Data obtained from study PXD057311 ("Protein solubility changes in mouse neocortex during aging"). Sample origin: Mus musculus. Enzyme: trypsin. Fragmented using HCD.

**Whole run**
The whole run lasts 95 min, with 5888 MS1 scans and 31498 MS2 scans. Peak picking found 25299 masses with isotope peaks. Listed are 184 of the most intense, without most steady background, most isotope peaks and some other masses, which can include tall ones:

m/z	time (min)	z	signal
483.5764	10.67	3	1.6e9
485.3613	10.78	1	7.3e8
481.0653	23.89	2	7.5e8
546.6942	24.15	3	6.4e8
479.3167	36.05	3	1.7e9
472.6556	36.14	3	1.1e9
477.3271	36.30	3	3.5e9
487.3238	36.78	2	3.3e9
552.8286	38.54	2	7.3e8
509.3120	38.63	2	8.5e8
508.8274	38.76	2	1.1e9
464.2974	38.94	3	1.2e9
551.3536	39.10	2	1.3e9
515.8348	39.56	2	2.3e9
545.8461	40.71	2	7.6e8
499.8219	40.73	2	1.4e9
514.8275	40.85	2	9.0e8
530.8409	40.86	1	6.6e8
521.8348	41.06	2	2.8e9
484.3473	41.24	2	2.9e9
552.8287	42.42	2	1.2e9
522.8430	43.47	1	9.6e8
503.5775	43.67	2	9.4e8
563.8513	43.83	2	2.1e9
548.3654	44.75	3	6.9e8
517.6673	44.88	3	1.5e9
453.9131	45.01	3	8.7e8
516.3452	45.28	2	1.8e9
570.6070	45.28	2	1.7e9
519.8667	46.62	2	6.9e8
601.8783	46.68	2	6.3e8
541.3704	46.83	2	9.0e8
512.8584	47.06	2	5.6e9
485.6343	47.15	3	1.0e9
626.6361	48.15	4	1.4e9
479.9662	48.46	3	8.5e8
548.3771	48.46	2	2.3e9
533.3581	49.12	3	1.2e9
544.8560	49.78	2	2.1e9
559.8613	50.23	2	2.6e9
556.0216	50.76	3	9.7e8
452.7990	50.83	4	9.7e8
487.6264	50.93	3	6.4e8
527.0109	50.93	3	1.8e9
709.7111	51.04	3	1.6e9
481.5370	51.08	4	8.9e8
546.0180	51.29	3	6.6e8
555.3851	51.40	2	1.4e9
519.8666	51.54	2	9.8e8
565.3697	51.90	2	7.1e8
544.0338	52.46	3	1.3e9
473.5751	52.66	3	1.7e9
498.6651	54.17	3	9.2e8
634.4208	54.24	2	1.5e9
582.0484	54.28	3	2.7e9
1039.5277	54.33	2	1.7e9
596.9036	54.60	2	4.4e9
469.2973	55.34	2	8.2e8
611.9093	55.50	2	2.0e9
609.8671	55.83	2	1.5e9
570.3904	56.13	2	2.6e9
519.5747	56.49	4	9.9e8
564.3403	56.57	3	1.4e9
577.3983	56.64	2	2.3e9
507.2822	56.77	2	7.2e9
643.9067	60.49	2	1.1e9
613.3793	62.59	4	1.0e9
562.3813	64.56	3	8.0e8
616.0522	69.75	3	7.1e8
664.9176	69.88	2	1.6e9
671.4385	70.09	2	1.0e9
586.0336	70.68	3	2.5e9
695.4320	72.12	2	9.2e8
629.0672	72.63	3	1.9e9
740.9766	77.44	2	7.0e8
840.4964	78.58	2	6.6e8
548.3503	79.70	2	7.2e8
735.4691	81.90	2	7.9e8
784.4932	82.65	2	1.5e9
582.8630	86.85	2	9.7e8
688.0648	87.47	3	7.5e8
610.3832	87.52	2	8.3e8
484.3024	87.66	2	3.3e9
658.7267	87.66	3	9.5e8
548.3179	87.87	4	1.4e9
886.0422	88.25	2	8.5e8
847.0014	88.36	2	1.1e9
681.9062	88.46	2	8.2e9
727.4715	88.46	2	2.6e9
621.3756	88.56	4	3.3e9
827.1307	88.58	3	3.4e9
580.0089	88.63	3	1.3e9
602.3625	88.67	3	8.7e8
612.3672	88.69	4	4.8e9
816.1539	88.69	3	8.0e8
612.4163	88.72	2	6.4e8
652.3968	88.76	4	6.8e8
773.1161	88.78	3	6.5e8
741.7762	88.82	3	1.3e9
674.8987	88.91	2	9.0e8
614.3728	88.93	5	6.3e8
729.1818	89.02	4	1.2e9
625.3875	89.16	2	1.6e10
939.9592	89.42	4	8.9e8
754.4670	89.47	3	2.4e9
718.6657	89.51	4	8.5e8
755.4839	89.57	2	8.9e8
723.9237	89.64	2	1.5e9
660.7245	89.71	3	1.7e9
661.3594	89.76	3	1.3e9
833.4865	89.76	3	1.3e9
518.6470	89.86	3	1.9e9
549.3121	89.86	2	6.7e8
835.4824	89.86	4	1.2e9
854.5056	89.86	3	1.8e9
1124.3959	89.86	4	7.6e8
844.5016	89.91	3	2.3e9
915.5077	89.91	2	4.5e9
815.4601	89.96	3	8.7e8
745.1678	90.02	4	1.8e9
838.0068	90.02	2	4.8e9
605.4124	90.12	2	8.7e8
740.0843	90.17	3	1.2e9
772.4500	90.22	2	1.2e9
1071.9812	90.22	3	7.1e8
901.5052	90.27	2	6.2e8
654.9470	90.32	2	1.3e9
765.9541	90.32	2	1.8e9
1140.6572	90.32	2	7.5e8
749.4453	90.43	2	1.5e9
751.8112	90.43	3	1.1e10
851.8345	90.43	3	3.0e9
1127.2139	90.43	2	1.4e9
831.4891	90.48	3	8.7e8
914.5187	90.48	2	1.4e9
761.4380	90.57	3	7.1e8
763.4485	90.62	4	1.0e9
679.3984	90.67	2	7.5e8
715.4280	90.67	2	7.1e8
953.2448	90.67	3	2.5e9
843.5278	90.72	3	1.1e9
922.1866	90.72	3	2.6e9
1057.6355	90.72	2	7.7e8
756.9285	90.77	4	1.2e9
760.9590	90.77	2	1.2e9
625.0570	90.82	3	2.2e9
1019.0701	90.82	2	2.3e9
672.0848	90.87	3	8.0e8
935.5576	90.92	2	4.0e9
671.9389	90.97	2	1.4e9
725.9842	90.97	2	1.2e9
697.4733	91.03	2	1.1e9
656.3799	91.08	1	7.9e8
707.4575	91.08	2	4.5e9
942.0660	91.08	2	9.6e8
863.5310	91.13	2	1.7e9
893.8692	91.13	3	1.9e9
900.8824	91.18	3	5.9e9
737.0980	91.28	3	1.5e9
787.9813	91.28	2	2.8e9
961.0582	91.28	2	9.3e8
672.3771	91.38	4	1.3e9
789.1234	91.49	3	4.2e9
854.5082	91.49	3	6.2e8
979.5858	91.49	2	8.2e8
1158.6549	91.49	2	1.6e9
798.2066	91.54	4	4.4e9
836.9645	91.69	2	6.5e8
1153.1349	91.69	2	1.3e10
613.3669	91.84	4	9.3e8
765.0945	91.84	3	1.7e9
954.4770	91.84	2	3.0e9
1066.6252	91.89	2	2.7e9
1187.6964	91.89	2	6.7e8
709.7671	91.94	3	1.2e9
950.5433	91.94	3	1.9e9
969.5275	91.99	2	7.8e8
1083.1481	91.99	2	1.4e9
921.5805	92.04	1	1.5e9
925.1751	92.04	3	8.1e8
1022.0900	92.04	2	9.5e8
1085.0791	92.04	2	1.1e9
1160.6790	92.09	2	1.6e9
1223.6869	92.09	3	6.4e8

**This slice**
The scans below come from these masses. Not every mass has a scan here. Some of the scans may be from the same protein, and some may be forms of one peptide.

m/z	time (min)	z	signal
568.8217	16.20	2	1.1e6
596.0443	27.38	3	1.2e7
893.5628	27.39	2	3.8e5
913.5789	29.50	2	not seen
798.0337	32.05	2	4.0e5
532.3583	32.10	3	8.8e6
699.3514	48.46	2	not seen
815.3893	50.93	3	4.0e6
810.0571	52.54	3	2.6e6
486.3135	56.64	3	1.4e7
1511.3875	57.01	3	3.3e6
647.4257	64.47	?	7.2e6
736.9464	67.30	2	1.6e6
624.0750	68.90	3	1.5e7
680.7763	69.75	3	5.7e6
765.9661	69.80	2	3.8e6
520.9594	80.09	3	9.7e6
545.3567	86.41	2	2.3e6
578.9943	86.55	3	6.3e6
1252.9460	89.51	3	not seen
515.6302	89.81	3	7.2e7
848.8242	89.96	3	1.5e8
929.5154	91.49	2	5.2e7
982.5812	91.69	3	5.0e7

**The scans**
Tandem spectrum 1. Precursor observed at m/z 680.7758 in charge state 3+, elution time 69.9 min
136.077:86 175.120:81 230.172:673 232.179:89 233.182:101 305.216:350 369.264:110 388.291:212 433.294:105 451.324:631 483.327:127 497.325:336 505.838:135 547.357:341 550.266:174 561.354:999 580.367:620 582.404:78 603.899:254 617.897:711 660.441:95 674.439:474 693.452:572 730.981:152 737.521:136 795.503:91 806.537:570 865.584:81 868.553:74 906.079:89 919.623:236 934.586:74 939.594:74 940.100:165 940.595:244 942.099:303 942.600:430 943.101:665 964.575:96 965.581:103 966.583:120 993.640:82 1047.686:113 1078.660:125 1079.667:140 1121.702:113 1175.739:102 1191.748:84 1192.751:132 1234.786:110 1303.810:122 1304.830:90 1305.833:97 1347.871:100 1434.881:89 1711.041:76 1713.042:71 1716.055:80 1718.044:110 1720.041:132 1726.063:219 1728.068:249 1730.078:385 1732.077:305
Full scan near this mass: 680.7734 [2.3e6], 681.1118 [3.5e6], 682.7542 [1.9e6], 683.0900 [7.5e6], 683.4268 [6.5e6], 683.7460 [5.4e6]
Labelled peaks: 451.32 = y1 +K(tmtpro) | 580.37 = y2 +E | 693.45 = y3 +L | 806.54 = y4 +L | 919.62 = y5 +I | 1047.69 = y6 +Q | 1175.74 = y7 +Q | 1303.81 = y8 +Q | 737.52 = b1 +(tmtpro)-K(tmtpro) | 369.26 = b1++ | 865.58 = b2 +Q | 433.29 = b2++ | 993.64 = b3 +Q | 497.33 = b3++ | 1121.70 = b4 +Q | 561.35 = b4++ | 1234.79 = b5 +I | 617.90 = b5++ | 1347.87 = b6 +L | 674.44 = b6++ | 730.98 = b7++ +L | 795.50 = b8++ +E | 305.22 = tag ion
Assignment: (tmtpro)-K(tmtpro)QQQILLEK(tmtpro)
Est. probability: 0.99
From: Solute carrier family 4 (anion exchanger), member 1, adaptor protein (Slc4a1ap, E9PX68)

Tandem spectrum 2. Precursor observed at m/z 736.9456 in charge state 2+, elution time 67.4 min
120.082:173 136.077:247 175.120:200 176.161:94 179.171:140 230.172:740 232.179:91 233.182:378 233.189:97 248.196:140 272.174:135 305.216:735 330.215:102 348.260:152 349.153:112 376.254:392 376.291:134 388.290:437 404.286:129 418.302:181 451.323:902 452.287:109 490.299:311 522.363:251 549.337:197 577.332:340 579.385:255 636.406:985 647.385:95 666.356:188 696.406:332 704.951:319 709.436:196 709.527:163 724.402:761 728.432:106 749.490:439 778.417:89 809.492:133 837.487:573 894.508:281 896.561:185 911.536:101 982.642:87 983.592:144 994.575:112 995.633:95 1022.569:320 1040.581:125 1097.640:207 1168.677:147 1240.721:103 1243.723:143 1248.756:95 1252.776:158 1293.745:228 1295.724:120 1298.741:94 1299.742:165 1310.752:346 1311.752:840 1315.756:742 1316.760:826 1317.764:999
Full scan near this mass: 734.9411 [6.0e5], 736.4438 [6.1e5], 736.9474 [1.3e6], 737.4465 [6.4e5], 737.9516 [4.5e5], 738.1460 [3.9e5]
Labelled peaks: 451.32 = y1 +K(tmtpro) | 579.39 = y2 +Q | 636.41 = y3 +G | 749.49 = y4 +L | 896.56 = y5 +F | 983.59 = y6 +S | 1097.64 = y7 +N | 376.25 = b1 +(tmtpro)-A | 490.30 = b2 +N | 577.33 = b3 +S | 724.40 = b4 +F | 837.49 = b5 +L | 894.51 = b6 +G | 1022.57 = b7 +Q | 348.26 = a1 | 549.34 = a3 | 696.41 = a4 | 809.49 = a5 | 994.58 = a7 | 728.43 = parent-NH3++ | 349.15 = internal-NSF | 120.08 = imm. F | 305.22 = tag ion
Assignment: (tmtpro)-ANSFLGQK(tmtpro)
Est. probability: 0.99
From: Complement C4-A (C4a, A0AAQ4VMX2) (or a close relative)

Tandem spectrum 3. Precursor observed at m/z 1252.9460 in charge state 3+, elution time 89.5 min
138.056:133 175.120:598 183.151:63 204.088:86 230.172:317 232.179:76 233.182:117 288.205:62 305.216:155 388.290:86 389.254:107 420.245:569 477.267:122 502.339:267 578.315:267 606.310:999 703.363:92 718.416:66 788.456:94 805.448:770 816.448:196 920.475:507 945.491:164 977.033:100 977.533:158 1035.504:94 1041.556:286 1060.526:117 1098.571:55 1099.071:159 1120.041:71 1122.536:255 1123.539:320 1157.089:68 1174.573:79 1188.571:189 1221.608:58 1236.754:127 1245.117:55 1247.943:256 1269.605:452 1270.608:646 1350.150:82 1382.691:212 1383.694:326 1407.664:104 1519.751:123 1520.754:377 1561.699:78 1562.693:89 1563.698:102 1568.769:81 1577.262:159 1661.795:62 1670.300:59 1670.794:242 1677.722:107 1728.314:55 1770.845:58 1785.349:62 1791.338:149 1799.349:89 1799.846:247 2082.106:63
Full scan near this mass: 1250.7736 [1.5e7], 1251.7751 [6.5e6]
Labelled peaks: 175.12 = y1 +R | 288.21 = y2 +I | 389.25 = y3 +T | 502.34 = y4 +L | 718.42 = y6 +SE | 805.45 = y7 +S | 920.48 = y8 +D | 1035.50 = y9 +D | 1122.54 = y10 +S | 1269.61 = y11 +F | 1382.69 = y12 +I | 1519.75 = y13 +H | 1098.57 = y16++ +DEK(tmtpro) | 420.25 = b1 +(tmtpro)-D | 477.27 = b2 +G | 606.31 = b3 +E | 703.36 = b4 +P | 816.45 = b5 +I | 945.49 = b6 +E | 1188.57 = b8 +NE | 1561.70 = b11 +EED | 578.32 = a3 | 788.46 = a5 | 305.22 = tag ion | 1123.54 = y10 isotope | 1270.61 = y11 isotope | 1383.69 = y12 isotope | 1562.69 = b11 isotope | 1563.70 = b11 2nd isotope
Assignment: (tmtpro)-DGEPIENEEEDDEK(tmtpro)HIFSDDSSELTIR
Est. probability: 0.99
From: Neural cell adhesion molecule 1 (Ncam1, P13595)

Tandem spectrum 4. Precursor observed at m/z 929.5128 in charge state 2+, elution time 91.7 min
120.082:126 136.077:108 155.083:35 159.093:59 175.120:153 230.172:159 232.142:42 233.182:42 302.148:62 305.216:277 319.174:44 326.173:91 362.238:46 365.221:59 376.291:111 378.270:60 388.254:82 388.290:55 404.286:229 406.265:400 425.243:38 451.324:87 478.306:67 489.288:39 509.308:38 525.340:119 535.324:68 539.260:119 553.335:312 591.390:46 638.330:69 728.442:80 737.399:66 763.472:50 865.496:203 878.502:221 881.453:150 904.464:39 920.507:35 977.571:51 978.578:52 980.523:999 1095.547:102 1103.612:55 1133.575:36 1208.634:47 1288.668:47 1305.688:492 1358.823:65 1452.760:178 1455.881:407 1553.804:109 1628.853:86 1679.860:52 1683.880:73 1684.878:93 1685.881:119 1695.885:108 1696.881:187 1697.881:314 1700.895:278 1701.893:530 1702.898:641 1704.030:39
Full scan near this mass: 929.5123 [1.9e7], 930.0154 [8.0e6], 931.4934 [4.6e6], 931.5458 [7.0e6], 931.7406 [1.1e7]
Labelled peaks: 175.12 = y1 +R | 232.14 = y2 +G | 319.17 = y3 +S | 539.26 = y5 +GY | 638.33 = y6 +V | 737.40 = y7 +V | 881.45 = y9 +GS | 980.52 = y10 +V | 1095.55 = y11 +D | 1208.63 = y12 +L | 1305.69 = y13 +P | 1452.76 = y14 +F | 406.27 = b1 +(tmtpro)-T | 553.34 = b2 +F | 763.47 = b4 +PL | 878.50 = b5 +D | 977.57 = b6 +V | 302.15 = y3-NH3 | 1288.67 = y13-NH3 | 535.32 = b2-H2O | 1103.61 = b8-H2O | 378.27 = a1 | 525.34 = a2 | 920.51 = parent-H2O++ | 326.17 = internal-PLD | 425.24 = internal-PLDV | 120.08 = imm. F | 136.08 = imm. Y | 305.22 = tag ion | 978.58 = b6 isotope
Assignment: (tmtpro)-TFPLDVGSVVGYSGR
Est. probability: 0.99
From: Prolyl endopeptidase (Prep, Q9QUR6)

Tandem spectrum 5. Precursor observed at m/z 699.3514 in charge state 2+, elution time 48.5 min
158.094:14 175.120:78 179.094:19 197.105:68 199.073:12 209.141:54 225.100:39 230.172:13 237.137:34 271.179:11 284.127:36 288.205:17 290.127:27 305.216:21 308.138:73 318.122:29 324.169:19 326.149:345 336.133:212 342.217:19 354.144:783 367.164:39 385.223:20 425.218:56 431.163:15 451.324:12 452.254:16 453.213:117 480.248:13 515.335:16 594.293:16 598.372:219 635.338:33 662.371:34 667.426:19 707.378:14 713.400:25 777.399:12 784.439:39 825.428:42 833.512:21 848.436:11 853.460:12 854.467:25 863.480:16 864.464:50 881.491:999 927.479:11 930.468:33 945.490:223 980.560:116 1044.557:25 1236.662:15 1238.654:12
Labelled peaks: 175.12 = y1 +R | 288.21 = y2 +L | 515.34 = y4 +IN | 662.37 = y5 +M(ox) | 777.40 = y6 +D | 848.44 = y7 +A | 945.49 = y8 +P | 1044.56 = y9 +V | 354.14 = b3 +(ac)-SSH | 453.21 = b4 +V | 158.09 = y1-NH3 | 271.18 = y2-NH3 | 385.22 = y3-NH3 | 598.37 = y5-CH4SO | 713.40 = y6-CH4SO | 784.44 = y7-CH4SO | 881.49 = y8-CH4SO | 927.48 = y8-H2O | 980.56 = y9-CH4SO | 199.07 = b2-H2O | 336.13 = b3-H2O | 326.15 = a3 | 425.22 = a4 | 197.11 = internal-SH-CO | 209.14 = internal-HV-CO | 225.10 = internal-SH | 237.14 = internal-HV | 284.13 = internal-PAD | 324.17 = internal-SHV | 431.16 = internal-PADM(ox)
Assignment: (ac)-SSHVPADM(ox)INLR
Est. probability: 0.99
From: Ubiquitin-like protein 3 (Ubl3, Q9Z2M6)

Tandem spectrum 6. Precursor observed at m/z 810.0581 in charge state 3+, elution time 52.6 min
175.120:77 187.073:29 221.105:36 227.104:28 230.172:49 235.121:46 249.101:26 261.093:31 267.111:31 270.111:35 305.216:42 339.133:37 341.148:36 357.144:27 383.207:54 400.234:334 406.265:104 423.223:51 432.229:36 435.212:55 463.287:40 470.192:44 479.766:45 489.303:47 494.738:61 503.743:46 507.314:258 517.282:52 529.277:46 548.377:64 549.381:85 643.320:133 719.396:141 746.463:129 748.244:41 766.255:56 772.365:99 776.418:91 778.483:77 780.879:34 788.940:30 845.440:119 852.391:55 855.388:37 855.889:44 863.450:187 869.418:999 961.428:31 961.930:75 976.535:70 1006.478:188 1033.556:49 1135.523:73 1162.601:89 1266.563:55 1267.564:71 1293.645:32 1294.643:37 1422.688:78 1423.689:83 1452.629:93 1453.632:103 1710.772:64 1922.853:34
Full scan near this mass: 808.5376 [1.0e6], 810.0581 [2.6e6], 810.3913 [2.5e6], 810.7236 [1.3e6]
Labelled peaks: 175.12 = y1 +R | 400.23 = y4 +PAG | 529.28 = y5 +E | 643.32 = y6 +N | 772.37 = y7 +E | 869.42 = y8 +P | 435.21 = y8++ | 1006.48 = y9 +H | 503.74 = y9++ | 1135.52 = y10 +E | 1266.56 = y11 +M | 1452.63 = y13 +GE | 855.39 = y16++ +GSI | 961.43 = y18++ +PD | 406.27 = b1 +(tmtpro)-T | 507.31 = b2 +T | 719.40 = b4 +PD | 776.42 = b5 +G | 863.45 = b6 +S | 976.54 = b7 +I | 1033.56 = b8 +G | 1162.60 = b9 +E | 1293.65 = b10 +M | 1422.69 = b11 +E | 383.21 = y4-NH3 | 852.39 = y8-NH3 | 494.74 = y9-H2O++ | 489.30 = b2-H2O | 845.44 = b6-H2O | 187.07 = internal-GE | 227.10 = internal-PE | 235.12 = internal-HP | 249.10 = internal-EH-H2O | 261.09 = internal-EM | 267.11 = internal-EH | 270.11 = internal-PDG | 341.15 = internal-PEN | 357.14 = internal-PDGS | 470.19 = internal-PENE | 305.22 = tag ion | 855.89 = y16++ isotope | 1267.56 = y11 isotope | 1294.64 = b10 isotope | 1423.69 = b11 isotope | 1453.63 = y13 isotope
Assignment: (tmtpro)-TTPDGSIGEMEHPENEPAGR
Est. probability: 0.99
From: Protocadherin 1 (Pcdh1, E0CXD4)

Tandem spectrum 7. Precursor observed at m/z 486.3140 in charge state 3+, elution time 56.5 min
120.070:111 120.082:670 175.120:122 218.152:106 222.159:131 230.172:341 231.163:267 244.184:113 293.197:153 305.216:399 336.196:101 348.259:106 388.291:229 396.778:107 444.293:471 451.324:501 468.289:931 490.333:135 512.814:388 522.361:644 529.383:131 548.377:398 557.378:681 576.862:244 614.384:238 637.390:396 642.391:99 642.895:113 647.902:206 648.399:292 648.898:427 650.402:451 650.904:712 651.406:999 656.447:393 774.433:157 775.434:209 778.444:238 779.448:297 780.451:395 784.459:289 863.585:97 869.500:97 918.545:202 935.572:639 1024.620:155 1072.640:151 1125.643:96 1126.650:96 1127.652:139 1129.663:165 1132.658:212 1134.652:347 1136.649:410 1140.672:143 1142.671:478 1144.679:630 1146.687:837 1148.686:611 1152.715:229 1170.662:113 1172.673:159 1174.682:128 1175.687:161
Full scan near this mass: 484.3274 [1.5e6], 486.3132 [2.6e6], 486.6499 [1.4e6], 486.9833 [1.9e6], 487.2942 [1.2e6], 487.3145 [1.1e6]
Labelled peaks: 451.32 = y1 +K(tmtpro) | 522.36 = y2 +A | 637.39 = y3 +D | 784.46 = y4 +F | 231.16 = b1++ +(tmtpro)-R | 935.57 = b5 | 468.29 = b5++ | 557.38 = b2-NH3 | 656.45 = b3-NH3 | 918.55 = b5-NH3 | 120.08 = imm. F | 305.22 = tag ion
Assignment: (tmtpro)-RIVFDAK(tmtpro)
Est. probability: 0.99
From: Protein disulfide-isomerase TMX3 (Tmx3, Q8BXZ1)

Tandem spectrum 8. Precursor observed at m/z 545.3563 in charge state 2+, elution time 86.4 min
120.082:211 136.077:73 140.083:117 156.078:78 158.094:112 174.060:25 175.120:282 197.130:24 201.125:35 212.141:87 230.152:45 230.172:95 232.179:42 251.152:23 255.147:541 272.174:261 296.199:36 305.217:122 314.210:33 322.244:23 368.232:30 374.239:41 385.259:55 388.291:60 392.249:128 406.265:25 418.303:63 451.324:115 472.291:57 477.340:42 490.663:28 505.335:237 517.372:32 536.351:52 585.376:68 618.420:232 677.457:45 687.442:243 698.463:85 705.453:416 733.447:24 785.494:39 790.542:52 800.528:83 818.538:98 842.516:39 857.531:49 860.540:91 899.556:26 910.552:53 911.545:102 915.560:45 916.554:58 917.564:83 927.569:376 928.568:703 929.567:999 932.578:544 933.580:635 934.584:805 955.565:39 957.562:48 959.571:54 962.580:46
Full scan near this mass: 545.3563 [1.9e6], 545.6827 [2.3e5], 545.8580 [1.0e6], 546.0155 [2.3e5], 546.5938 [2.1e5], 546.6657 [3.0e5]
Labelled peaks: 175.12 = y1 +R | 272.17 = y2 +P | 385.26 = y3 +L | 472.29 = y4 +S | 585.38 = y5 +L | 698.46 = y6 +L | 392.25 = b1 +(tmtpro)-S | 505.34 = b2 +L | 618.42 = b3 +L | 705.45 = b4 +S | 818.54 = b5 +L | 158.09 = y1-NH3 | 255.15 = y2-NH3 | 368.23 = y3-NH3 | 687.44 = b4-H2O | 800.53 = b5-H2O | 477.34 = a2 | 677.46 = a4 | 790.54 = a5 | 536.35 = parent-H2O++ | 296.20 = internal-LLS-H2O | 314.21 = internal-LLS | 305.22 = tag ion
Assignment: (tmtpro)-SLLSLPR
Est. probability: 0.99
From: Histone-lysine N-methyltransferase EHMT2 (Ehmt2, Q9Z148)

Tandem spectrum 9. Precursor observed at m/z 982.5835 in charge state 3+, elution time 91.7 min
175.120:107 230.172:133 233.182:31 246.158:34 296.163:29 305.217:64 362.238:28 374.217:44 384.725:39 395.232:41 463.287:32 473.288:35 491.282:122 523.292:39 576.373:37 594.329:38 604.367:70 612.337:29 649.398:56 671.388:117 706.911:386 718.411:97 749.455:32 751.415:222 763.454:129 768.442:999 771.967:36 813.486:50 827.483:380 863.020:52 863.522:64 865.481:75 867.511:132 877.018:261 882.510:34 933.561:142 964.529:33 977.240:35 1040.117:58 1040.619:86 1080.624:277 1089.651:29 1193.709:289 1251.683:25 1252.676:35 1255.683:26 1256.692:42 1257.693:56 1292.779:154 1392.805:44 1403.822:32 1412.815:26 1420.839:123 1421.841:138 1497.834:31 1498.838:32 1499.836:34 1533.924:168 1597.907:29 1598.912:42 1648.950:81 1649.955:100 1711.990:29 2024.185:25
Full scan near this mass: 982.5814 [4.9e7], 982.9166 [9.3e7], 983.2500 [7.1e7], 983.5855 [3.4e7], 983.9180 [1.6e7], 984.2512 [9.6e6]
Labelled peaks: 175.12 = y1 +R | 246.16 = y2 +A | 374.22 = y3 +Q | 473.29 = y4 +V | 671.39 = y6 +PT | 768.44 = y7 +P | 384.73 = y7++ | 867.51 = y8 +V | 1080.62 = y10 +VN | 1193.71 = y11 +I | 1292.78 = y12 +V | 1420.84 = y13 +Q | 1533.92 = y14 +I | 1648.95 = y15 +D | 362.24 = b1 +(tmtpro)-G | 491.28 = b2 +E | 604.37 = b3 +I | 718.41 = b4 +N | 865.48 = b5 +F | 649.40 = b6++ +K(tmtpro) | 1412.82 = b7 +D | 706.91 = b7++ | 763.45 = b8++ +I | 827.48 = b9++ +Q | 877.02 = b10++ +V | 933.56 = b11++ +I | 1040.12 = b13++ +VN | 1089.65 = b14++ +V | 751.42 = y7-NH3 | 964.53 = y9-NH3 | 1403.82 = y13-NH3 | 463.29 = a2 | 576.37 = a3 | 296.16 = internal-PPT | 395.23 = internal-VPPT | 523.29 = internal-PPTVQ | 594.33 = internal-PPTVQA | 305.22 = tag ion | 1040.62 = b13++ isotope | 1421.84 = y13 isotope | 1649.96 = y15 isotope
Assignment: (tmtpro)-GEINFK(tmtpro)DIQVIVNVPPTVQAR
Est. probability: 0.99
From: Neural cell adhesion molecule 1 (Ncam1, P13595)

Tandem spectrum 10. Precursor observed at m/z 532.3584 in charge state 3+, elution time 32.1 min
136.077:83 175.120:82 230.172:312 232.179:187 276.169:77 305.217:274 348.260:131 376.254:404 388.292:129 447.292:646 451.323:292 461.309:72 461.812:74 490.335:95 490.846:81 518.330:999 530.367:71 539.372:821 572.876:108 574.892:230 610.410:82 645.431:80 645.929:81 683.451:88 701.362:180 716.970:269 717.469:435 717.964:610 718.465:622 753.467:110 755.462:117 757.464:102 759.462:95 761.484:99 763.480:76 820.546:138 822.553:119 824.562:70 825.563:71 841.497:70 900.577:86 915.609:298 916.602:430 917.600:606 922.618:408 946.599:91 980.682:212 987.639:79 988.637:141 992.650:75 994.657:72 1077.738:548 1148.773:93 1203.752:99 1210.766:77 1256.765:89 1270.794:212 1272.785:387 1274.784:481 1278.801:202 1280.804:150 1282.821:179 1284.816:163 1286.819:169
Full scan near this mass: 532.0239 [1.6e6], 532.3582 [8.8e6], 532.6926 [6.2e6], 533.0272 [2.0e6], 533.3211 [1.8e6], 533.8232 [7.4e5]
Labelled peaks: 451.32 = y1 +K(tmtpro) | 980.68 = y3 +PK(tmtpro) | 490.85 = y3++ | 1077.74 = y4 +P | 539.37 = y4++ | 1148.77 = y5 +A | 574.89 = y5++ | 610.41 = y6++ +A | 376.25 = b1 +(tmtpro)-A | 447.29 = b2 +A | 518.33 = b3 +A | 572.88 = b6++ +PPK(tmtpro) | 348.26 = a1 | 490.34 = a3 | 305.22 = tag ion
Assignment: (tmtpro)-AAAPPK(tmtpro)K(tmtpro)
Est. probability: 0.98
From: Nucleolar and coiled-body phosphoprotein 1 (Nolc1, E9Q5C9)

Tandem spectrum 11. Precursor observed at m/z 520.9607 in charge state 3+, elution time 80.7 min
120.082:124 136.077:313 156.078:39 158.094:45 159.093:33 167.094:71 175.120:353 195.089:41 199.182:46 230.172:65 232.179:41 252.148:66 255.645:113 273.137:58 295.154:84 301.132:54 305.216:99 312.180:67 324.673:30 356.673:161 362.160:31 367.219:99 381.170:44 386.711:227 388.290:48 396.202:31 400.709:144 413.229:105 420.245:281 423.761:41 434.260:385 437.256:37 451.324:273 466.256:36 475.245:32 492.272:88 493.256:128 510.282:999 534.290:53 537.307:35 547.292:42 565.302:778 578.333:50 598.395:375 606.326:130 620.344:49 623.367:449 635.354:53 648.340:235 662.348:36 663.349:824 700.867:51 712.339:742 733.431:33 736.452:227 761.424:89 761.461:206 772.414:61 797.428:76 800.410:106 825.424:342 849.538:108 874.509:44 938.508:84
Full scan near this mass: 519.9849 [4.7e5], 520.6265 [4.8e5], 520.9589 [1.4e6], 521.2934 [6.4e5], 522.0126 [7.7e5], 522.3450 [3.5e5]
Labelled peaks: 175.12 = y1 +R | 312.18 = y2 +H | 413.23 = y3 +T | 510.28 = y4 +P | 255.65 = y4++ | 623.37 = y5 +L | 736.45 = y6 +L | 849.54 = y7 +L | 434.26 = b1 +(tmtpro)-E | 565.30 = b2 +M | 712.34 = b3 +M(ox) | 825.42 = b4 +L | 938.51 = b5 +L | 158.09 = y1-NH3 | 295.15 = y2-NH3 | 396.20 = y3-NH3 | 492.27 = y4-H2O | 493.26 = y4-NH3 | 547.29 = b2-H2O | 648.34 = b3-CH4SO | 761.42 = b4-CH4SO | 874.51 = b5-CH4SO | 537.31 = a2 | 797.43 = a4 | 305.22 = tag ion
Assignment: (tmtpro)-EMM(ox)LLLPTHR
Est. probability: 0.99
From: Dedicator of cytokinesis protein 3 (Dock3, Q8CIQ7)

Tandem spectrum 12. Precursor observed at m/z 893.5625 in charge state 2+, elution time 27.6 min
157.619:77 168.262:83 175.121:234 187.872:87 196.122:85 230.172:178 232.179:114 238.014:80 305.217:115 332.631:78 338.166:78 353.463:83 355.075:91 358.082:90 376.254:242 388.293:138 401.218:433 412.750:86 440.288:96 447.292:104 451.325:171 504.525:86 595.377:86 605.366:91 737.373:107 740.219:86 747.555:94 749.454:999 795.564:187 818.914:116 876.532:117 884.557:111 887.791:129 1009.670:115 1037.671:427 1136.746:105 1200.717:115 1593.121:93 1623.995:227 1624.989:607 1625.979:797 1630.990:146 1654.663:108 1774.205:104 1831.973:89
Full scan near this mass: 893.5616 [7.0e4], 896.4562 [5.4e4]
Labelled peaks: 451.33 = y1 +K(tmtpro) | 595.38 = y3 +SG | 749.45 = y5 +PG | 376.25 = b1 +(tmtpro)-A | 447.29 = b2 +A | 605.37 = b4 +GT | 1037.67 = b5 +K(tmtpro) | 1009.67 = a5 | 884.56 = parent-H2O++ | 305.22 = tag ion
Assignment: (tmtpro)-AAGTK(tmtpro)PGSGK(tmtpro)
Est. probability: 0.98
From: Nucleolar and coiled-body phosphoprotein 1 (Nolc1, E9Q5C9)

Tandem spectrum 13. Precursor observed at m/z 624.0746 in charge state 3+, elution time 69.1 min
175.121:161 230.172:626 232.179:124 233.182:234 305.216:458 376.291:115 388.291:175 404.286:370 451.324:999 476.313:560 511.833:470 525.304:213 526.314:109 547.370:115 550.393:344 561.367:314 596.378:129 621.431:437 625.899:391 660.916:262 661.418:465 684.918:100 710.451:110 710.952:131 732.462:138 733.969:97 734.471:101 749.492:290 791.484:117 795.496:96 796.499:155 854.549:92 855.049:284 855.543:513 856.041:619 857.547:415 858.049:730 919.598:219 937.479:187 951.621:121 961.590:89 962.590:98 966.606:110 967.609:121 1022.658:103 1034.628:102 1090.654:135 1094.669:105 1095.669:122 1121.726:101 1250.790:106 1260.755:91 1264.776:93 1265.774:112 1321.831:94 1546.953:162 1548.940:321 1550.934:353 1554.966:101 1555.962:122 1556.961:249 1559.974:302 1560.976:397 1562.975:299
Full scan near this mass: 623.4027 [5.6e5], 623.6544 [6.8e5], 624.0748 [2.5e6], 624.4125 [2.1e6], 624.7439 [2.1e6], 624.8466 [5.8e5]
Labelled peaks: 451.32 = y1 +K(tmtpro) | 550.39 = y2 +V | 621.43 = y3 +A | 749.49 = y4 +Q | 919.60 = y6 +AV | 1034.63 = y7 +D | 733.97 = y8++ +K(tmtpro) | 404.29 = b1 +(tmtpro)-V | 951.62 = b3 +K(tmtpro)D | 476.31 = b3++ | 1022.66 = b4 +A | 511.83 = b4++ | 1121.73 = b5 +V | 561.37 = b5++ | 660.92 = b7++ +QA | 710.45 = b8++ +V | 732.46 = y4-NH3 | 376.29 = a1 | 305.22 = tag ion | 710.95 = b8++ isotope | 734.47 = y8++ isotope
Assignment: (tmtpro)-VK(tmtpro)DAVQAVK(tmtpro)
Est. probability: 0.99
From: Protein odr-4 homolog (Odr4, Q4PJX1)

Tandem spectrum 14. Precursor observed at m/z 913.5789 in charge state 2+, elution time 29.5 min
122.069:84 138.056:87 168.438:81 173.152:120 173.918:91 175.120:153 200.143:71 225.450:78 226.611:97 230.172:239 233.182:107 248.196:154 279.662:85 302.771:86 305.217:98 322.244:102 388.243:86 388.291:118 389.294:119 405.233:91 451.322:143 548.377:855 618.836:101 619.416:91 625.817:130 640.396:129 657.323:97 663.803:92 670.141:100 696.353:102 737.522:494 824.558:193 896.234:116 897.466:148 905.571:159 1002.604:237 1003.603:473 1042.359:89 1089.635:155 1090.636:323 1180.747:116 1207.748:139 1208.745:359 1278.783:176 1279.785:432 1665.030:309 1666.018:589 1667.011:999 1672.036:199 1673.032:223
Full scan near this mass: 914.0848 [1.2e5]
Labelled peaks: 451.32 = y1 +K(tmtpro) | 548.38 = y2 +P | 619.42 = y3 +A | 1002.60 = y7 | 1089.64 = y8 +S | 737.52 = b1 +(tmtpro)-K(tmtpro) | 824.56 = b2 +S | 1207.75 = b6 | 1278.78 = b7 +A | 305.22 = tag ion
Assignment: (tmtpro)-K(tmtpro)SPGTQAPK(tmtpro)
Est. probability: 0.98
From: Nucleolar and coiled-body phosphoprotein 1 (Nolc1, E9Q5C9)

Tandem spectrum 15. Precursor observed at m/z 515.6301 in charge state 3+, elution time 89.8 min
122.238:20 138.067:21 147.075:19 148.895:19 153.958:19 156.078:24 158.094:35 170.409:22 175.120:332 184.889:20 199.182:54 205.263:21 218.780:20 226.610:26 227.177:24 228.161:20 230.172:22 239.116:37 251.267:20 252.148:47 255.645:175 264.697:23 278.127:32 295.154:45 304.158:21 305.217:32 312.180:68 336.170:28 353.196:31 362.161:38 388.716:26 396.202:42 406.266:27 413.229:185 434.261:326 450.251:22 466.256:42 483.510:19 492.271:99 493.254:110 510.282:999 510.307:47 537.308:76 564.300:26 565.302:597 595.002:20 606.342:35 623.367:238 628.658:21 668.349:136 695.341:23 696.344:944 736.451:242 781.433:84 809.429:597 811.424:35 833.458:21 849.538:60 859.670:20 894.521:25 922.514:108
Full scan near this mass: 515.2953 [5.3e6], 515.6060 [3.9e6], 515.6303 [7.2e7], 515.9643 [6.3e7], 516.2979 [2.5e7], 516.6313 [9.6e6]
Relative to scan 11, this peptide measures about 15.99 Da lighter. Shared peaks include scan 11's y1, y2, y3, y4, y4++, y5, y6 and y7. Moved by the same mass: scan 11's b3 to 696.34, b4 to 809.43, b5 to 922.51.
Labelled peaks: 175.12 = y1 +R | 312.18 = y2 +H | 413.23 = y3 +T | 510.28 = y4 +P | 255.65 = y4++ | 623.37 = y5 +L | 736.45 = y6 +L | 849.54 = y7 +L | 434.26 = b1 +(tmtpro)-E | 565.30 = b2 +M | 696.34 = b3 +M | 809.43 = b4 +L | 922.51 = b5 +L | 158.09 = y1-NH3 | 295.15 = y2-NH3 | 396.20 = y3-NH3 | 492.27 = y4-H2O | 493.25 = y4-NH3 | 606.34 = y5-NH3 | 406.27 = a1 | 537.31 = a2 | 668.35 = a3 | 781.43 = a4 | 894.52 = a5 | 199.18 = internal-LL-CO | 227.18 = internal-LL | 239.12 = internal-TH | 336.17 = internal-PTH | 305.22 = tag ion
Assignment: (tmtpro)-EMMLLLPTHR
Est. probability: 0.99
From: Dedicator of cytokinesis protein 3 (Dock3, Q8CIQ7)

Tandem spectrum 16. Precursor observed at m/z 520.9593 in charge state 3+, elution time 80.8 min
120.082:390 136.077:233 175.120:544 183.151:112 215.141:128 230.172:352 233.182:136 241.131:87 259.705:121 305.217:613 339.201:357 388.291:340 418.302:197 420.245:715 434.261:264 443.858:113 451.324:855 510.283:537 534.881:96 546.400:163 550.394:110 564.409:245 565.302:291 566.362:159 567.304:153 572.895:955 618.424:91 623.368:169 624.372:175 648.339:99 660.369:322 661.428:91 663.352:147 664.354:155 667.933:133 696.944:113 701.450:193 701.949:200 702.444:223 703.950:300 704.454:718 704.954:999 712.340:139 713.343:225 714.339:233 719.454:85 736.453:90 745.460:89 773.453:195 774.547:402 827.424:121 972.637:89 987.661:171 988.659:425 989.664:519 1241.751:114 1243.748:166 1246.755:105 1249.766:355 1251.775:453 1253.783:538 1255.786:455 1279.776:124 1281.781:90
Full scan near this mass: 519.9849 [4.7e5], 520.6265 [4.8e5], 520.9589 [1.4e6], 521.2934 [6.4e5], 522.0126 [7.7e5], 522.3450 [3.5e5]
Same precursor as scan 11 and at about the same time. Shared peaks include that scan's b1, b2, b3, y1, y4, y5 and y6.
Labelled peaks: 175.12 = y1 +R | 510.28 = y4 +PTH | 623.37 = y5 +L | 736.45 = y6 +L | 434.26 = b1 +(tmtpro)-E | 565.30 = b2 +M | 712.34 = b3 +M(ox) | 648.34 = b3-CH4SO | 305.22 = tag ion
Assignment: (tmtpro)-EMM(ox)LLLPTHR
Est. probability: 0.90
From: Dedicator of cytokinesis protein 3 (Dock3, Q8CIQ7)

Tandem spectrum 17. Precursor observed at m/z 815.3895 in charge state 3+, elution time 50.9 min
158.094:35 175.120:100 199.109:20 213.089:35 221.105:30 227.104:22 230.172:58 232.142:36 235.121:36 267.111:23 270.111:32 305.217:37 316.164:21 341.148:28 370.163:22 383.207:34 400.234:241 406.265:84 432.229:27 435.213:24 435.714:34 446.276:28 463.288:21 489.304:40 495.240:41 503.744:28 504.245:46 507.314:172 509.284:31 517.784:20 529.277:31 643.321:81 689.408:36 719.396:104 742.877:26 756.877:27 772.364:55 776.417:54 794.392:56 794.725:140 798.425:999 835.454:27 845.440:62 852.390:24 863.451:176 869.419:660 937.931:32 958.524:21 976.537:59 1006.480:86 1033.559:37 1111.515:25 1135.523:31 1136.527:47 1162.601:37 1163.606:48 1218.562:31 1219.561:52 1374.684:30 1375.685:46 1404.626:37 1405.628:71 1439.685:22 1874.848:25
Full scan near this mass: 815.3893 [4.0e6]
Compared with scan 6, this peptide measures about 15.99 Da heavier. Shared peaks include scan 6's y5, y6, y7, y8, y8++, y9, y9++ and y10.
Labelled peaks: 175.12 = y1 +R | 232.14 = y2 +G | 400.23 = y4 +PA | 529.28 = y5 +E | 643.32 = y6 +N | 772.36 = y7 +E | 869.42 = y8 +P | 435.21 = y8++ | 1006.48 = y9 +H | 503.74 = y9++ | 1135.52 = y10 +E | 406.27 = b1 +(tmtpro)-T | 507.31 = b2 +T | 719.40 = b4 +PD | 776.42 = b5 +G | 863.45 = b6 +S | 976.54 = b7 +I | 1033.56 = b8 +G | 1162.60 = b9 +E | 158.09 = y1-NH3 | 383.21 = y4-NH3 | 852.39 = y8-NH3 | 1218.56 = y11-CH4SO | 1404.63 = y13-CH4SO | 489.30 = b2-H2O | 845.44 = b6-H2O | 958.52 = b7-H2O | 1374.68 = b11-CH4SO | 835.45 = a6 | 199.11 = internal-TP | 213.09 = internal-PD | 227.10 = internal-PE | 235.12 = internal-HP | 267.11 = internal-EH | 270.11 = internal-PDG | 341.15 = internal-PEN | 305.22 = tag ion | 1163.61 = b9 isotope | 1375.69 = b11-CH4SO isotope
Assignment: (tmtpro)-TTPDGSIGEM(ox)EHPENEPAGR
Est. probability: 0.99
From: Protocadherin 1 (Pcdh1, E0CXD4)

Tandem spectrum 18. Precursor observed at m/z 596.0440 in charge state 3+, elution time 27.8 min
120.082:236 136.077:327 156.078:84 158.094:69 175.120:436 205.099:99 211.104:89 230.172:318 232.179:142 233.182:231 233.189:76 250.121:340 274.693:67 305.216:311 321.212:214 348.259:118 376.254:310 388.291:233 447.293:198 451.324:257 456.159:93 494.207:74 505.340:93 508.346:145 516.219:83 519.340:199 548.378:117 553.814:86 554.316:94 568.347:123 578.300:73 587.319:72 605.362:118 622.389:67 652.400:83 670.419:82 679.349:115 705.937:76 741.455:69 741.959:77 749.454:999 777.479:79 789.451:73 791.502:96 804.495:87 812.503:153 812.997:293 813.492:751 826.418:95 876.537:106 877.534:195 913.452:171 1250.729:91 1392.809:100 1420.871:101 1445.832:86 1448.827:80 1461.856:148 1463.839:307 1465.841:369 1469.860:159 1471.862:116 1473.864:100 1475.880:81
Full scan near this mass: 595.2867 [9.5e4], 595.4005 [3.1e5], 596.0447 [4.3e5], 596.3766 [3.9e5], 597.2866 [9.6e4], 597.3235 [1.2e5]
The same neutral mass as scan 12, at another charge and at about the same time. Shared peaks include that scan's b1, b2, b4, y1 and y5.
Labelled peaks: 451.32 = y1 +K(tmtpro) | 508.35 = y2 +G | 652.40 = y4 +GS | 749.45 = y5 +P | 670.42 = y8++ +GTK(tmtpro) | 705.94 = y9++ +A | 376.25 = b1 +(tmtpro)-A | 447.29 = b2 +A | 605.36 = b4 +GT | 519.34 = b5++ +K(tmtpro) | 348.26 = a1 | 305.22 = tag ion
Assignment: (tmtpro)-AAGTK(tmtpro)PGSGK(tmtpro)
Est. probability: 0.99
From: Nucleolar and coiled-body phosphoprotein 1 (Nolc1, E9Q5C9)

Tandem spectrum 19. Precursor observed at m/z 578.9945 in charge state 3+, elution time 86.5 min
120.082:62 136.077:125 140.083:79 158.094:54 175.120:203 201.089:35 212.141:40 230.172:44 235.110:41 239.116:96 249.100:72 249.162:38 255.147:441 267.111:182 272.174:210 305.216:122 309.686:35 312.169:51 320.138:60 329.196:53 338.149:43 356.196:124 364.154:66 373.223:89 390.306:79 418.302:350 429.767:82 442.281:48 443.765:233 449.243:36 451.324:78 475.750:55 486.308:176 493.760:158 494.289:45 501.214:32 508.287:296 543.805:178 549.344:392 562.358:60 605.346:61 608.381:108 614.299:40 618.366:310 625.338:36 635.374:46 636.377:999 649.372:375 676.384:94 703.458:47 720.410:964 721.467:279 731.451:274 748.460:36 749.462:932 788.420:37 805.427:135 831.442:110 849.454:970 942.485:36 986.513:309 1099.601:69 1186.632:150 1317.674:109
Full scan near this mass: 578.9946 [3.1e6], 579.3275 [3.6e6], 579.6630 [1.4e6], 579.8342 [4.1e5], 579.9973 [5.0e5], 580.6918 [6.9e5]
Labelled peaks: 175.12 = y1 +R | 272.17 = y2 +P | 373.22 = y3 +T | 486.31 = y4 +I | 649.37 = y5 +Y | 720.41 = y6 +A | 849.45 = y7 +E | 986.51 = y8 +H | 493.76 = y8++ | 1099.60 = y9 +L | 1186.63 = y10 +S | 1317.67 = y11 +M | 418.30 = b1 +(tmtpro)-L | 549.34 = b2 +M | 636.38 = b3 +S | 749.46 = b4 +L | 443.77 = b5++ +H | 508.29 = b6++ +E | 543.81 = b7++ +A | 625.34 = b8++ +Y | 158.09 = y1-NH3 | 255.15 = y2-NH3 | 356.20 = y3-NH3 | 831.44 = y7-H2O | 618.37 = b3-H2O | 731.45 = b4-H2O | 390.31 = a1 | 608.38 = a3 | 721.47 = a4 | 201.09 = internal-EA | 235.11 = internal-AY | 239.12 = internal-HE-CO | 249.10 = internal-HE-H2O | 267.11 = internal-HE | 320.14 = internal-HEA-H2O | 338.15 = internal-HEA | 364.15 = internal-EAY | 449.24 = internal-AYIT | 501.21 = internal-HEAY | 136.08 = imm. Y | 305.22 = tag ion
Assignment: (tmtpro)-LMSLHEAYITPR
Est. probability: 0.99
From: Striated muscle-specific serine/threonine-protein kinase (Speg, Q62407)

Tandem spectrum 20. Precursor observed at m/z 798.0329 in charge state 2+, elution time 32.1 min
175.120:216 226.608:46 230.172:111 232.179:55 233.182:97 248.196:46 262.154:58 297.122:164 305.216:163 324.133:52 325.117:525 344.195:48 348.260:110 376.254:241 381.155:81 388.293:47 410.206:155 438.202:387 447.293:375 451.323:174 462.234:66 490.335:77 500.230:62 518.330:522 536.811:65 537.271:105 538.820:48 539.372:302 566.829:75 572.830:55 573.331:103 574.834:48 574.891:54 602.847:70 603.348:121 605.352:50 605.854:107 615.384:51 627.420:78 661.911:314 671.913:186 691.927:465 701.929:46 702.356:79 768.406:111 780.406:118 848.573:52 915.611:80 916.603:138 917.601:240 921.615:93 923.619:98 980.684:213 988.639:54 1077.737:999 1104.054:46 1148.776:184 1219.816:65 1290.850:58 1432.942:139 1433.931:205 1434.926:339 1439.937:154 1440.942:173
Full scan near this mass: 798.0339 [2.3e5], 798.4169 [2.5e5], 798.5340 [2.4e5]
The same neutral mass as scan 10, at another charge and at about the same time. The peaks in common include that scan's b2, b3, y1, y3, y4, y4++, y5 and y5++.
Labelled peaks: 451.32 = y1 +K(tmtpro) | 980.68 = y3 +PK(tmtpro) | 1077.74 = y4 +P | 539.37 = y4++ | 1148.78 = y5 +A | 574.89 = y5++ | 1219.82 = y6 +A | 376.25 = b1 +(tmtpro)-A | 447.29 = b2 +A | 518.33 = b3 +A | 615.38 = b4 +P | 348.26 = a1 | 490.34 = a3 | 627.42 = internal-PPK(tmtpro) | 305.22 = tag ion
Assignment: (tmtpro)-AAAPPK(tmtpro)K(tmtpro)
Est. probability: 0.95
From: Nucleolar and coiled-body phosphoprotein 1 (Nolc1, E9Q5C9)

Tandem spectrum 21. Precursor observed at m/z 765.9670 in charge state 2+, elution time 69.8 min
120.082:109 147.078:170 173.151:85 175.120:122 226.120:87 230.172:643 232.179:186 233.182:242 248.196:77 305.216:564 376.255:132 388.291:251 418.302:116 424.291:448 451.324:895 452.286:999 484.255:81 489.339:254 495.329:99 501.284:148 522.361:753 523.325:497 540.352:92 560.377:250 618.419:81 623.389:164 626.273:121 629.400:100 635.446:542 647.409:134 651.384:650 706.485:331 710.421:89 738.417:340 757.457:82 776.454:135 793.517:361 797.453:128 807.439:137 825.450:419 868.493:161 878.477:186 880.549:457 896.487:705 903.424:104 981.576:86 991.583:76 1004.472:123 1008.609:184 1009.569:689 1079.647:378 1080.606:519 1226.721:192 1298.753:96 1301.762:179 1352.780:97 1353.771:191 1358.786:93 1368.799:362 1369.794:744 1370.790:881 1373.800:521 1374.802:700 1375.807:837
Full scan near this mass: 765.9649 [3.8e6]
Labelled peaks: 451.32 = y1 +K(tmtpro) | 522.36 = y2 +A | 635.45 = y3 +L | 706.49 = y4 +A | 793.52 = y5 +S | 880.55 = y6 +S | 1008.61 = y7 +Q | 1079.65 = y8 +A | 452.29 = b1 +(tmtpro)-F | 523.33 = b2 +A | 651.38 = b3 +Q | 738.42 = b4 +S | 825.45 = b5 +S | 896.49 = b6 +A | 1009.57 = b7 +L | 1080.61 = b8 +A | 618.42 = y3-NH3 | 991.58 = y7-NH3 | 807.44 = b5-H2O | 878.48 = b6-H2O | 424.29 = a1 | 495.33 = a2 | 623.39 = a3 | 710.42 = a4 | 797.45 = a5 | 868.49 = a6 | 981.58 = a7 | 757.46 = parent-NH3++ | 120.08 = imm. F | 305.22 = tag ion
Assignment: (tmtpro)-FAQSSALAK(tmtpro)
Est. probability: 0.99
From: Zinc finger protein 771 (Znf771, Q8BJ90)

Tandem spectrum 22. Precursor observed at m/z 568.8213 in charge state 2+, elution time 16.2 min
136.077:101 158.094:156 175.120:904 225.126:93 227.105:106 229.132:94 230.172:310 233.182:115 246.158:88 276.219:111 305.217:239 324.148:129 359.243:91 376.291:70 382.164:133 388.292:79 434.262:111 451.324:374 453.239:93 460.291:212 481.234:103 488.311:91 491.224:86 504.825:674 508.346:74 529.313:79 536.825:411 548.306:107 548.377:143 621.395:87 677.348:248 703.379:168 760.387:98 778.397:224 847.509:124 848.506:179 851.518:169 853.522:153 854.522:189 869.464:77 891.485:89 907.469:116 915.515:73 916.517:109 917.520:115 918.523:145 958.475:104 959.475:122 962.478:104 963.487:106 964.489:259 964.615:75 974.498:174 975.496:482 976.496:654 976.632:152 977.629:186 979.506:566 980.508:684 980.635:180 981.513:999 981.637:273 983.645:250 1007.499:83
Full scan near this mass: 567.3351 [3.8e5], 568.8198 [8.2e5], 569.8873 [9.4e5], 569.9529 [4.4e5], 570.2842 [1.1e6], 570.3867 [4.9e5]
Labelled peaks: 175.12 = y1 +R | 246.16 = y2 +A | 359.24 = y3 +I | 460.29 = y4 +T | 703.38 = y6 +NE | 434.26 = b1 +(tmtpro)-E | 548.31 = b2 +N | 677.35 = b3 +E | 778.40 = b4 +T | 891.49 = b5 +I | 158.09 = y1-NH3 | 229.13 = y2-NH3 | 760.39 = b4-H2O | 305.22 = tag ion
Assignment: (tmtpro)-ENETIAR
Est. probability: 0.99
From: DENN domain-containing protein 5A (Dennd5a, Q6PAL8)

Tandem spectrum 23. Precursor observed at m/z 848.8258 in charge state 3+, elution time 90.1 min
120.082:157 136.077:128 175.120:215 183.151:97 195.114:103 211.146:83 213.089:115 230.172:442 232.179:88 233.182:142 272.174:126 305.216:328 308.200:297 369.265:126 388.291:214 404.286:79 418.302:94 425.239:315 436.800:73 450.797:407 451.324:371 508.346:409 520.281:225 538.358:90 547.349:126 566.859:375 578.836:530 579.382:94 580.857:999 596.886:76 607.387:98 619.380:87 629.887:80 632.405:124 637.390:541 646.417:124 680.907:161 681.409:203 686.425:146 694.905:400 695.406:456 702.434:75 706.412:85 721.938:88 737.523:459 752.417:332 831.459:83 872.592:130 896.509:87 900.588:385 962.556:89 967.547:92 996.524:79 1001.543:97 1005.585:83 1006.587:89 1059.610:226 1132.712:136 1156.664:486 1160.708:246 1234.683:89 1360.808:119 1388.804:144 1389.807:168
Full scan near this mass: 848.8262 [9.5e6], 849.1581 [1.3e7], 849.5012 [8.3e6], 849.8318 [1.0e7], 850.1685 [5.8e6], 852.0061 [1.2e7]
Labelled peaks: 451.32 = y1 +K(tmtpro) | 508.35 = y2 +G | 637.39 = y3 +E | 752.42 = y4 +D | 425.24 = y5++ +P | 962.56 = y6 +L | 1059.61 = y7 +P | 1156.66 = y8 +P | 578.84 = y8++ | 737.52 = b1 +(tmtpro)-K(tmtpro) | 369.27 = b1++ | 900.59 = b2 +Y | 450.80 = b2++ | 1160.71 = b4 +PY | 580.86 = b4++ | 1388.80 = b6 +PM | 694.91 = b6++ | 619.38 = y3-H2O | 831.46 = y5-H2O | 872.59 = a2 | 1132.71 = a4 | 1360.81 = a6 | 183.15 = internal-PL-CO | 195.11 = internal-PP | 211.15 = internal-PL | 213.09 = internal-PD | 308.20 = internal-PPL | 520.28 = internal-PPLPD | 136.08 = imm. Y | 305.22 = tag ion | 695.41 = b6++ isotope | 1389.81 = b6 isotope
Assignment: (tmtpro)-K(tmtpro)YPYPMPPLPDEGK(tmtpro)
Est. probability: 0.99
From: Disintegrin and metalloproteinase domain-containing protein 22 (Adam22, Q9R1V6)

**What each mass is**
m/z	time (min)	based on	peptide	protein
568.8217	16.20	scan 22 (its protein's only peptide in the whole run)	(tmtpro)-ENETIAR	Dennd5a (rests on one peptide)
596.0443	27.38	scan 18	(tmtpro)-AAGTK(tmtpro)PGSGK(tmtpro)	Nolc1
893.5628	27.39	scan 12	(tmtpro)-AAGTK(tmtpro)PGSGK(tmtpro)	Nolc1
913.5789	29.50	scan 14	(tmtpro)-K(tmtpro)SPGTQAPK(tmtpro)	Nolc1
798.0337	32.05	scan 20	(tmtpro)-AAAPPK(tmtpro)K(tmtpro)	Nolc1
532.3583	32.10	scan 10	(tmtpro)-AAAPPK(tmtpro)K(tmtpro)	Nolc1
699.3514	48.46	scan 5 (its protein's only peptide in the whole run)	(ac)-SSHVPADM(ox)INLR	Ubl3 (rests on one peptide)
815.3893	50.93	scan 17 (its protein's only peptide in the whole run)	(tmtpro)-TTPDGSIGEM(ox)EHPENEPAGR	Pcdh1 (rests on one peptide)
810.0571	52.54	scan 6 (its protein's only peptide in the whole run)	(tmtpro)-TTPDGSIGEMEHPENEPAGR	Pcdh1 (rests on one peptide)
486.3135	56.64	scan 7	(tmtpro)-RIVFDAK(tmtpro)	Tmx3
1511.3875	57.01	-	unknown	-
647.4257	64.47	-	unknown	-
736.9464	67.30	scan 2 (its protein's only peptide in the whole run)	(tmtpro)-ANSFLGQK(tmtpro)	C4a (or a close relative) (rests on one peptide)
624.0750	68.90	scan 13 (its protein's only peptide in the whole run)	(tmtpro)-VK(tmtpro)DAVQAVK(tmtpro)	Odr4 (rests on one peptide)
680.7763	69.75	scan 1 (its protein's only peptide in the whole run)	(tmtpro)-K(tmtpro)QQQILLEK(tmtpro)	Slc4a1ap (rests on one peptide)
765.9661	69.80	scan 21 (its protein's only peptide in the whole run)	(tmtpro)-FAQSSALAK(tmtpro)	Znf771 (rests on one peptide)
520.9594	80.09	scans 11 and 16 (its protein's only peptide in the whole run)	(tmtpro)-EMM(ox)LLLPTHR	Dock3 (rests on one peptide)
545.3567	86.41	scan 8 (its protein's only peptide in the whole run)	(tmtpro)-SLLSLPR	Ehmt2 (rests on one peptide)
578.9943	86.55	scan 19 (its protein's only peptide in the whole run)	(tmtpro)-LMSLHEAYITPR	Speg (rests on one peptide)
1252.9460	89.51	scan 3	(tmtpro)-DGEPIENEEEDDEK(tmtpro)HIFSDDSSELTIR	Ncam1
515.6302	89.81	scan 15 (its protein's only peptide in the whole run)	(tmtpro)-EMMLLLPTHR	Dock3 (rests on one peptide)
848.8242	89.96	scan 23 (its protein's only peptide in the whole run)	(tmtpro)-K(tmtpro)YPYPMPPLPDEGK(tmtpro)	Adam22 (rests on one peptide)
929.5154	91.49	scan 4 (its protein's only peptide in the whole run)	(tmtpro)-TFPLDVGSVVGYSGR	Prep (rests on one peptide)
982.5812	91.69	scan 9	(tmtpro)-GEINFK(tmtpro)DIQVIVNVPPTVQAR	Ncam1

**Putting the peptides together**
- Scans 3 and 9: 2 peptides of Neural cell adhesion molecule 1 (Ncam1, P13595). These scans cover residues 197-217 and 250-276 of its 1115 residues.
- Scans 10, 12, 14, 18 and 20: 3 peptides of Nucleolar and coiled-body phosphoprotein 1 (Nolc1, E9Q5C9). These scans cover residues 244-250, 311-319 and 578-587 of its 702 residues.